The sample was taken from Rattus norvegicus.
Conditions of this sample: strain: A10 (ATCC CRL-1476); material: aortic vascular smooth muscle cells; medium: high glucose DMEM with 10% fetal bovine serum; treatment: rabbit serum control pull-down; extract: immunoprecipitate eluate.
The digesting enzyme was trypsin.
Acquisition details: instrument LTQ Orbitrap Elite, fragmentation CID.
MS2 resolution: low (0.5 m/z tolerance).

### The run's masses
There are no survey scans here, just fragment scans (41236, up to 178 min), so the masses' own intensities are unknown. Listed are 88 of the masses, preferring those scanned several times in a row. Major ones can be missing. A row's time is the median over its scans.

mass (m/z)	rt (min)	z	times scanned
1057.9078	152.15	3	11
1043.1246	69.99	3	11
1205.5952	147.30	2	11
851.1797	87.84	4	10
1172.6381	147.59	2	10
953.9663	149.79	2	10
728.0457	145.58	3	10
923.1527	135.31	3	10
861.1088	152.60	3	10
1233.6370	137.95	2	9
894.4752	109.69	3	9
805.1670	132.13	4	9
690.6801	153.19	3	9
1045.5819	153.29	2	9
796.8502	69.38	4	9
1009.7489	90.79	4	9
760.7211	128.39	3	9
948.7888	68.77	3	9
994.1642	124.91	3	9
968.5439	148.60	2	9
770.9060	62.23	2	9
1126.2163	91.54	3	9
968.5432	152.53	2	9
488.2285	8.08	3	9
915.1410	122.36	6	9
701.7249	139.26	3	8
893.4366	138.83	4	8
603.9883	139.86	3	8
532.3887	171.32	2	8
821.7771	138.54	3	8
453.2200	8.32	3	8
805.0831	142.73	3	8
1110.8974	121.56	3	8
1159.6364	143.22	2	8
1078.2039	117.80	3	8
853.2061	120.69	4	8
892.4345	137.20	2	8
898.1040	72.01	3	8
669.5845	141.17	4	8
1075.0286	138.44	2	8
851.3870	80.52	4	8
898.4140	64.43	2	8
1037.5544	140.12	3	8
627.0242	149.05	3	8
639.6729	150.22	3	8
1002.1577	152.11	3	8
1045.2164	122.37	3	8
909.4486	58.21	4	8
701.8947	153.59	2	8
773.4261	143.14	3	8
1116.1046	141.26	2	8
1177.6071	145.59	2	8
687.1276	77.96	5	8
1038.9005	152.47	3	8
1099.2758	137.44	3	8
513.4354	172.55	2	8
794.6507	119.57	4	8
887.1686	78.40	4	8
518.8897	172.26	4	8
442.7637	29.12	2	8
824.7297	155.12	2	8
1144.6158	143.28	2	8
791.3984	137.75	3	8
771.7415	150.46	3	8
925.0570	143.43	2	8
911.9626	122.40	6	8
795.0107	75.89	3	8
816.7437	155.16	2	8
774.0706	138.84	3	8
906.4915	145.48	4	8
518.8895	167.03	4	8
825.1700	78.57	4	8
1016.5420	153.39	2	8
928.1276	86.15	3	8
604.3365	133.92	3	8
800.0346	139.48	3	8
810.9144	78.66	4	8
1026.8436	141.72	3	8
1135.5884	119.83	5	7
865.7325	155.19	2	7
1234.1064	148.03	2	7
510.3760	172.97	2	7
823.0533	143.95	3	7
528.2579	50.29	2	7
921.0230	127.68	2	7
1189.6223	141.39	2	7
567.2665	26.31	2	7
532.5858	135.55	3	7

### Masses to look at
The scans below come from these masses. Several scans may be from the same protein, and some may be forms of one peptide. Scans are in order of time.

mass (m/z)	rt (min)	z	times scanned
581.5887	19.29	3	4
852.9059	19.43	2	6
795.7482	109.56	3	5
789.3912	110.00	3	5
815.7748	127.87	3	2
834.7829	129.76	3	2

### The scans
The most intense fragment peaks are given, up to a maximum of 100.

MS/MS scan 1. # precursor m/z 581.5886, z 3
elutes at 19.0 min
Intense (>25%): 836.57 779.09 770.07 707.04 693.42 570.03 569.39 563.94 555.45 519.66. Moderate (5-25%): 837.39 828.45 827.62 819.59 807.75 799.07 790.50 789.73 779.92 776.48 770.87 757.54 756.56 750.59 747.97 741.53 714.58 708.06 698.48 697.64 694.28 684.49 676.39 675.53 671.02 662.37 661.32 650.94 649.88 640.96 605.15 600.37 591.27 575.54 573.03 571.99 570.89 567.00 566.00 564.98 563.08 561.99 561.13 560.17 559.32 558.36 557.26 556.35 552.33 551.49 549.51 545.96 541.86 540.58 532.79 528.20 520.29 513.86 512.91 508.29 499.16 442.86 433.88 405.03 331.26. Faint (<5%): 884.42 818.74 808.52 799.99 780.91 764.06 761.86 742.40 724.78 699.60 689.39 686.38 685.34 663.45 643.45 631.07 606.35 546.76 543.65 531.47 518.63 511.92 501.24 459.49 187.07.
Assignments: [(187.07, "b2"), (541.86, "b11²⁺"), (560.17, "y5"), (649.88, "y12²⁺"), (661.32, "y6"), (662.37, "y6+i"), (693.42, "y13²⁺"), (707.04, "b14²⁺"), (750.59, "y14²⁺"), (779.09, "y15²⁺"), (799.07, "b16²⁺"), (836.57, "y16²⁺")]
Suggested sequence: ADGNSVTQGVDTTQPSK with a calcium ion in place of two protons (+37.947 Da) (unlocalised)
Estimated confidence: fairly confident, 90%

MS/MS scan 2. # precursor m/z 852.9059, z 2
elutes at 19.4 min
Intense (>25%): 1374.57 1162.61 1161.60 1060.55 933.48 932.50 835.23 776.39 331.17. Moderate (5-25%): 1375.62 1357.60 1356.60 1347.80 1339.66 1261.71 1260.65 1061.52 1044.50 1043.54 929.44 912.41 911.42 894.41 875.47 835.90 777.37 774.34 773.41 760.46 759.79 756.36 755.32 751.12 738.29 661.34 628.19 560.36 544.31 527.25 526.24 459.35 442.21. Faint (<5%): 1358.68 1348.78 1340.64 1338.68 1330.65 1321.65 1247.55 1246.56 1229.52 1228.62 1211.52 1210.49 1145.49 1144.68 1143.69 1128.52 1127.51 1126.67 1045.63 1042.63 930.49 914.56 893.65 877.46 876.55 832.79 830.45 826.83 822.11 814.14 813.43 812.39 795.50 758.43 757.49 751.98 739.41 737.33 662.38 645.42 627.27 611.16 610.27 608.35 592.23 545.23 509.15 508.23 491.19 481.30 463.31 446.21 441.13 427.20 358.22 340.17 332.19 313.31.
Compared with scan 1, this peptide measures about 37.95 Da lighter. Recurring here: that scan's y5 and y6. Shifted by that mass, divided by the ion's charge: that scan's y15²⁺ to 759.79.
Assignments: [(331.17, "y3"), (340.17, "b4-H2O"), (358.22, "b4"), (427.20, "b5-H2O"), (442.21, "y4-NH3"), (459.35, "y4"), (526.24, "b6-H2O"), (544.31, "b6"), (545.23, "b6+i"), (560.36, "y5"), (627.27, "b7-H2O"), (628.19, "b7-NH3"), (645.42, "b7"), (661.34, "y6"), (662.38, "y6+i"), (755.32, "b8-H2O"), (756.36, "b8-NH3"), (757.49, "b8-NH3+i"), (759.79, "y15²⁺"), (773.41, "b8"), (774.34, "b8+i"), (776.39, "y7"), (777.37, "y7+i"), (812.39, "b9-H2O"), (830.45, "b9"), (875.47, "y8"), (876.55, "y8+i"), (911.42, "b10-H2O"), (912.41, "b10-NH3"), (914.56, "y9-H2O"), (929.44, "b10"), (930.49, "b10+i"), (932.50, "y9"), (933.48, "y9+i"), (1043.54, "y10-NH3"), (1044.50, "b11"), (1045.63, "b11+i"), (1060.55, "y10"), (1061.52, "y10+i"), (1127.51, "b12-H2O"), (1161.60, "y11"), (1162.61, "y11+i"), (1228.62, "b13-H2O"), (1246.56, "b13"), (1247.55, "b13+i"), (1260.65, "y12"), (1261.71, "y12+i"), (1330.65, "y13-NH3"), (1356.60, "b14-H2O"), (1357.60, "b14-NH3"), (1358.68, "b14-NH3+i"), (1374.57, "b14"), (1375.62, "b14+i")]
Suggested sequence: ADGNSVTQGVDTTQPSK
Estimated confidence: confident, 99%

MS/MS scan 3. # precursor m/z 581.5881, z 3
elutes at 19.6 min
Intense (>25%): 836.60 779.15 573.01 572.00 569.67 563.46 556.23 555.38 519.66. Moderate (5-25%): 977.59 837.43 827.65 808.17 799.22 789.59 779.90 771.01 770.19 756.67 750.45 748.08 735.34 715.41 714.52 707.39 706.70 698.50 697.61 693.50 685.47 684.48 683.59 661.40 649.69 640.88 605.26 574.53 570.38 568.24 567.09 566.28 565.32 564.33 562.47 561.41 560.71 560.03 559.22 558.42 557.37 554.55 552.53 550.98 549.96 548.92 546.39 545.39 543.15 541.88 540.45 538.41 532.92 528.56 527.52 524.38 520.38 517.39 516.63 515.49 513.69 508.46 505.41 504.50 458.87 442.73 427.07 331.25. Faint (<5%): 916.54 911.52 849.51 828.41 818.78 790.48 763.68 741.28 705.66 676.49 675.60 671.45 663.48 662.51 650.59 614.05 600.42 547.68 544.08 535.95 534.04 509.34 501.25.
The same precursor as scan 1. The peaks in common include scan 1's b11²⁺, b14²⁺, b16²⁺, y6, y13²⁺, y14²⁺, y15²⁺ and y16²⁺.
Assignments: [(541.88, "b11²⁺"), (549.96, "y10²⁺"), (661.40, "y6"), (693.50, "y13²⁺"), (706.70, "b14²⁺"), (750.45, "y14²⁺"), (779.15, "y15²⁺"), (799.22, "b16²⁺"), (836.60, "y16²⁺")]
Suggested sequence: ADGNSVTQGVDTTQPSK plus a calcium ion in place of two protons (+37.947 Da), site not determined
Estimated confidence: fairly confident, 90%

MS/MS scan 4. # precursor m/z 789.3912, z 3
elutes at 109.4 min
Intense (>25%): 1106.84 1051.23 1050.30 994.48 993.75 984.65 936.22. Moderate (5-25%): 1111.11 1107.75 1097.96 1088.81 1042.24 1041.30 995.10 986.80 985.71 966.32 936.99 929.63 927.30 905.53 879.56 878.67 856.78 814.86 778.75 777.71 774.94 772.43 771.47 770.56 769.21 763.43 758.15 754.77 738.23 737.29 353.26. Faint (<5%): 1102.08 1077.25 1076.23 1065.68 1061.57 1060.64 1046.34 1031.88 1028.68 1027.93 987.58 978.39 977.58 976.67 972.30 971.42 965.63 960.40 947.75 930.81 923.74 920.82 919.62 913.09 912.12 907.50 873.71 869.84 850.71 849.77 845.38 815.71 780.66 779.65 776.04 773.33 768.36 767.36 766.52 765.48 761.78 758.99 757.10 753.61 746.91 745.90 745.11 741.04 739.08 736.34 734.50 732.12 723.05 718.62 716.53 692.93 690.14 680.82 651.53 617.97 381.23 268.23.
Assignments: none made
Suggested sequence: not identified

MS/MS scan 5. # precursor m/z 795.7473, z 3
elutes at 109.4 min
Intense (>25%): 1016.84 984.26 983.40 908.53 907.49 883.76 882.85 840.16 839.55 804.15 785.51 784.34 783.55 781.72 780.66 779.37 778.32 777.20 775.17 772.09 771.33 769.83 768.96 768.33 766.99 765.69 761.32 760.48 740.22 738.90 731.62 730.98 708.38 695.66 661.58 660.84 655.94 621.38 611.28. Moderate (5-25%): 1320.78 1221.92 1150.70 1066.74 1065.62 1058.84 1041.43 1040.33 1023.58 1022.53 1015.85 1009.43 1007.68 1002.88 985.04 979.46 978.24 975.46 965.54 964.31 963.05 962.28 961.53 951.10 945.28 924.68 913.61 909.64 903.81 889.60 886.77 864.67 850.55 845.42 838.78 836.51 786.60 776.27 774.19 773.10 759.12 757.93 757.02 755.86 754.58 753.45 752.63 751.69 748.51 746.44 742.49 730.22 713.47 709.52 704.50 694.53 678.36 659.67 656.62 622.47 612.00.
Assignments: [(611.28, "b12²⁺"), (621.38, "y5"), (622.47, "y5+i"), (660.84, "b13²⁺"), (704.50, "b14²⁺"), (708.38, "y6"), (709.52, "y6+i"), (738.90, "y15²⁺"), (740.22, "b15²⁺"), (779.37, "y7"), (804.15, "b17²⁺"), (839.55, "b18²⁺"), (907.49, "y9"), (908.53, "y9+i"), (1022.53, "b10"), (1065.62, "y11"), (1066.74, "y11+i"), (1150.70, "b11"), (1320.78, "b13")]
Suggested sequence: [Carbamidomethyl]-GPLLDDGALLQAVSAGAASPEFTK
Estimated confidence: doubtful, 30%
Competing matches: GPLLDD[Carbamidomethyl]GALLQAVSAGAASPEFTK - doubtful, 25%; GPLLD[Carbamidomethyl]DGALLQAVSAGAASPEFTK - doubtful, 15%

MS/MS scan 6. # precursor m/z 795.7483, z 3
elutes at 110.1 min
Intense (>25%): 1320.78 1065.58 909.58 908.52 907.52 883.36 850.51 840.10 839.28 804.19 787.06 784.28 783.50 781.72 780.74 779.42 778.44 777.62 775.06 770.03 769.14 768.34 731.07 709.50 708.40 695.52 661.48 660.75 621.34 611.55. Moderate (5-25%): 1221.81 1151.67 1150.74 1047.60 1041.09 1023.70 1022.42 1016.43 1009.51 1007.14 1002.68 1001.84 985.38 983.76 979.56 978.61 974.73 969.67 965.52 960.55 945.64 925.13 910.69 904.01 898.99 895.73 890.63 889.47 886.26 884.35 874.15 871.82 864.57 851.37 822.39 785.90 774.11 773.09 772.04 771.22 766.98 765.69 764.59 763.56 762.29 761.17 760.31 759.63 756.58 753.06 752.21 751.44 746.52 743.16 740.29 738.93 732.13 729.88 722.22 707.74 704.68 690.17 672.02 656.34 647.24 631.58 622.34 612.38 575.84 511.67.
Assignments: [(611.55, "b12²⁺"), (621.34, "y5"), (622.34, "y5+i"), (660.75, "b13²⁺"), (695.52, "b14-H2O²⁺"), (704.68, "b14²⁺"), (708.40, "y6"), (709.50, "y6+i"), (731.07, "b15-H2O²⁺"), (738.93, "y15²⁺"), (768.34, "b16²⁺"), (778.44, "b8-H2O"), (779.42, "y7"), (804.19, "b17²⁺"), (850.51, "y8"), (851.37, "y8+i"), (883.36, "b19²⁺"), (889.47, "y9-H2O"), (890.63, "y9-H2O+i"), (907.52, "y9"), (908.52, "y9+i"), (960.55, "y10-H2O"), (974.73, "y20²⁺"), (978.61, "y10"), (979.56, "y10+i"), (1047.60, "y11-H2O"), (1065.58, "y11"), (1150.74, "b11"), (1151.67, "b11+i"), (1320.78, "b13")]
Suggested sequence: [Carbamidomethyl]-GPLLDDGALLQAVSAGAASPEFTK
Estimated confidence: doubtful, 30%
Competing matches: GPLLDD[Carbamidomethyl]GALLQAVSAGAASPEFTK - doubtful, 25%; GPLLD[Carbamidomethyl]DGALLQAVSAGAASPEFTK - doubtful, 15%

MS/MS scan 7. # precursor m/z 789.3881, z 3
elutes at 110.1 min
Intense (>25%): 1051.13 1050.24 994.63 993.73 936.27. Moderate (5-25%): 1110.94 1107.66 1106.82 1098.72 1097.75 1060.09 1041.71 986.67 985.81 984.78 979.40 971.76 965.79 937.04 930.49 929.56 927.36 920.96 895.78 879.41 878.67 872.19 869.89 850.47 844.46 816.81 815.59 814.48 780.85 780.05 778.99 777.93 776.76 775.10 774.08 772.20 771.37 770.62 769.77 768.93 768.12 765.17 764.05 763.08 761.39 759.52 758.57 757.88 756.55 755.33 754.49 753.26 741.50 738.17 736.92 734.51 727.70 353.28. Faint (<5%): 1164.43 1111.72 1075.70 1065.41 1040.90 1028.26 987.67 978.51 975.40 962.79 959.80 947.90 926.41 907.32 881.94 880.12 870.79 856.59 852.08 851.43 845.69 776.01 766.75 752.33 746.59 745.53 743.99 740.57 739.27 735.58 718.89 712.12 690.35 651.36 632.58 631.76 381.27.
Assignments: none made
Suggested sequence: unknown

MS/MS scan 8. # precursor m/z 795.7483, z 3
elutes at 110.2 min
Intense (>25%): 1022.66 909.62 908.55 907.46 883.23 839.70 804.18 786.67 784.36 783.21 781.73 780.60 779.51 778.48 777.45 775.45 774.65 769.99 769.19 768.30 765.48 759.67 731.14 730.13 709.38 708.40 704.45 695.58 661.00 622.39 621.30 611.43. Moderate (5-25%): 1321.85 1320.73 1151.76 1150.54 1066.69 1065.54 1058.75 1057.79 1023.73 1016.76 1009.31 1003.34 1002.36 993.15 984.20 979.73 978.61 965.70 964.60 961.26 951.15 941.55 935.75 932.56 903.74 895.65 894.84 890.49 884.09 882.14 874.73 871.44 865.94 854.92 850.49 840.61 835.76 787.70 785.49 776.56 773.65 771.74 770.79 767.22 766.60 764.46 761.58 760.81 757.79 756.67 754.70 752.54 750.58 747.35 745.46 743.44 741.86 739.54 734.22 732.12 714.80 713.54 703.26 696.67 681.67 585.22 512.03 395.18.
Assignments: none made
Suggested sequence: unassigned

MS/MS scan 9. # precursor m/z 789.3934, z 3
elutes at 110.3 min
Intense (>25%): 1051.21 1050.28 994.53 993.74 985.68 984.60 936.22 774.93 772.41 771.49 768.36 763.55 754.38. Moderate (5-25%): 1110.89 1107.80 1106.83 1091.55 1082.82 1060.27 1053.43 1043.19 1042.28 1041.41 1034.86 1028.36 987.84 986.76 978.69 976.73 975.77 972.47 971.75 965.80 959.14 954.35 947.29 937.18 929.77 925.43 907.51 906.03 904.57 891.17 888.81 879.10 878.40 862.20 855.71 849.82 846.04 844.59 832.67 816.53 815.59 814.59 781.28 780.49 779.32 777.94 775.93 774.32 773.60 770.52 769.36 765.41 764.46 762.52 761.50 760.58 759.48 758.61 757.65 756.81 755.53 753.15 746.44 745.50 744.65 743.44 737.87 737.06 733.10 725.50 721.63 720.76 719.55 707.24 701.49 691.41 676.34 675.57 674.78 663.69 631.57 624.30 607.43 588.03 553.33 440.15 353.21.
Assignments: [(701.49, "y14²⁺"), (814.59, "y16²⁺"), (878.40, "y18²⁺"), (936.22, "y19²⁺"), (993.74, "y20²⁺"), (1050.28, "y21²⁺"), (1060.27, "b22²⁺"), (1106.83, "y22²⁺")]
Suggested sequence: GPLLDDGALLQAVSAGAASPEFTK + a potassium ion in place of a proton (+37.956 Da) (site open)
Estimated confidence: tentative, 40%

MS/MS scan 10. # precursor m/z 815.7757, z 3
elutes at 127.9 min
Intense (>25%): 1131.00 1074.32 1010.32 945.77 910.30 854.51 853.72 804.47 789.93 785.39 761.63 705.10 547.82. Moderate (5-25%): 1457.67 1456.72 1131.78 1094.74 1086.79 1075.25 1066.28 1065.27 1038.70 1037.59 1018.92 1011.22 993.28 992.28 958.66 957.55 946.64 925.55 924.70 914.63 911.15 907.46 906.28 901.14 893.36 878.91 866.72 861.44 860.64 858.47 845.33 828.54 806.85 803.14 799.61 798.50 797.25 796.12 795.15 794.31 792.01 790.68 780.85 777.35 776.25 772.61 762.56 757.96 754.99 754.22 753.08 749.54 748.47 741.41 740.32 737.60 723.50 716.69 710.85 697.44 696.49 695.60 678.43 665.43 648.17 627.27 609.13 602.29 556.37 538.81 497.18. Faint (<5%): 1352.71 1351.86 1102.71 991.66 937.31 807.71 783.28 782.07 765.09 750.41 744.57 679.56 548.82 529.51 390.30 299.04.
Assignments: [(299.04, "b3"), (390.30, "y3"), (547.82, "y9²⁺"), (556.37, "b5"), (627.27, "b6"), (648.17, "y11²⁺"), (705.10, "y12²⁺"), (716.69, "y19³⁺"), (723.50, "b7-NH3"), (740.32, "b7"), (741.41, "b7+i"), (754.22, "y20³⁺"), (761.63, "y13²⁺"), (794.31, "b8-NH3"), (795.15, "b8-NH3+i"), (853.72, "y15²⁺"), (860.64, "y7"), (907.46, "b9-NH3"), (910.30, "y16²⁺"), (914.63, "b17²⁺"), (924.70, "b9"), (925.55, "b9+i"), (945.77, "y17²⁺"), (957.55, "y8"), (958.66, "y8+i"), (1010.32, "y18²⁺"), (1037.59, "b10"), (1038.70, "b10+i"), (1074.32, "y19²⁺"), (1094.74, "y9"), (1131.00, "y20²⁺"), (1351.86, "b13"), (1352.71, "b13+i")]
Suggested sequence: GQIQEAIALINSLHPELLDTNR
Estimated confidence: confident, 99%

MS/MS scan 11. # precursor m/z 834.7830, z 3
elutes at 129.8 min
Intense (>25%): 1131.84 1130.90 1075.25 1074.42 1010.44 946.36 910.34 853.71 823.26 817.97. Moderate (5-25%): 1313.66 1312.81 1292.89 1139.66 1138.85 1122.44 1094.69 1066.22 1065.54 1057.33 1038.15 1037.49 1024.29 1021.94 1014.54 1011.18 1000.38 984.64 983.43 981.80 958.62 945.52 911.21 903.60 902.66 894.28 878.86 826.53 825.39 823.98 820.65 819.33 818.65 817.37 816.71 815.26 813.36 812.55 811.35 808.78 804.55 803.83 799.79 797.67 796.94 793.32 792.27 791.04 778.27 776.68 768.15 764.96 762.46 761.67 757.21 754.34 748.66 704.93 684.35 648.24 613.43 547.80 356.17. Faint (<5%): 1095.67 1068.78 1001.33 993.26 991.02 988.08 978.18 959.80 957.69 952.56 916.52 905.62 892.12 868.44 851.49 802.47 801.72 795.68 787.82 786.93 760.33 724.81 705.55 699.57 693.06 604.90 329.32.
Relative to scan 10, the neutral mass is about 57.02 Da heavier. Shared peaks include scan 10's y13²⁺, y15²⁺, y16²⁺, y17²⁺, y18²⁺, y19²⁺, y20²⁺ and y20³⁺. Shifted by that mass: that scan's b3 to 356.17, b5 to 613.43, b6 to 684.35.
Assignments: [(356.17, "b3"), (613.43, "b5"), (648.24, "y11²⁺ or b12²⁺"), (684.35, "b6"), (704.93, "y12²⁺ or b13²⁺"), (754.34, "y20³⁺"), (761.67, "y13²⁺"), (796.94, "y21³⁺"), (817.97, "y14²⁺"), (853.71, "y15²⁺"), (868.44, "b8"), (910.34, "y16²⁺"), (945.52, "y17²⁺"), (1010.44, "y18²⁺"), (1074.42, "y19²⁺"), (1130.90, "y20²⁺")]
Suggested sequence: [Carbamidomethyl]-GQIQEAIALINSLHPELLDTNR
Estimated confidence: leaning, 65%

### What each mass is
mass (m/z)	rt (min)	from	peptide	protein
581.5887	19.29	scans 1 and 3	ADGNSVTQGVDTTQPSK plus a calcium ion in place of two protons (+37.947 Da), site not determined	-
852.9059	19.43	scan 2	ADGNSVTQGVDTTQPSK	-
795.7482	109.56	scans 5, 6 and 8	[Carbamidomethyl]-GPLLDDGALLQAVSAGAASPEFTK (only a guess)	Fam98a, if the peptide is right
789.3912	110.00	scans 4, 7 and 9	GPLLDDGALLQAVSAGAASPEFTK with a potassium ion in place of a proton (+37.956 Da); the site is not settled (only a guess)	Fam98a, if the peptide is right
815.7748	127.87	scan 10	GQIQEAIALINSLHPELLDTNR	Gid8
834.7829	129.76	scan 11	[Carbamidomethyl]-GQIQEAIALINSLHPELLDTNR (uncertain)	Gid8, if the peptide is right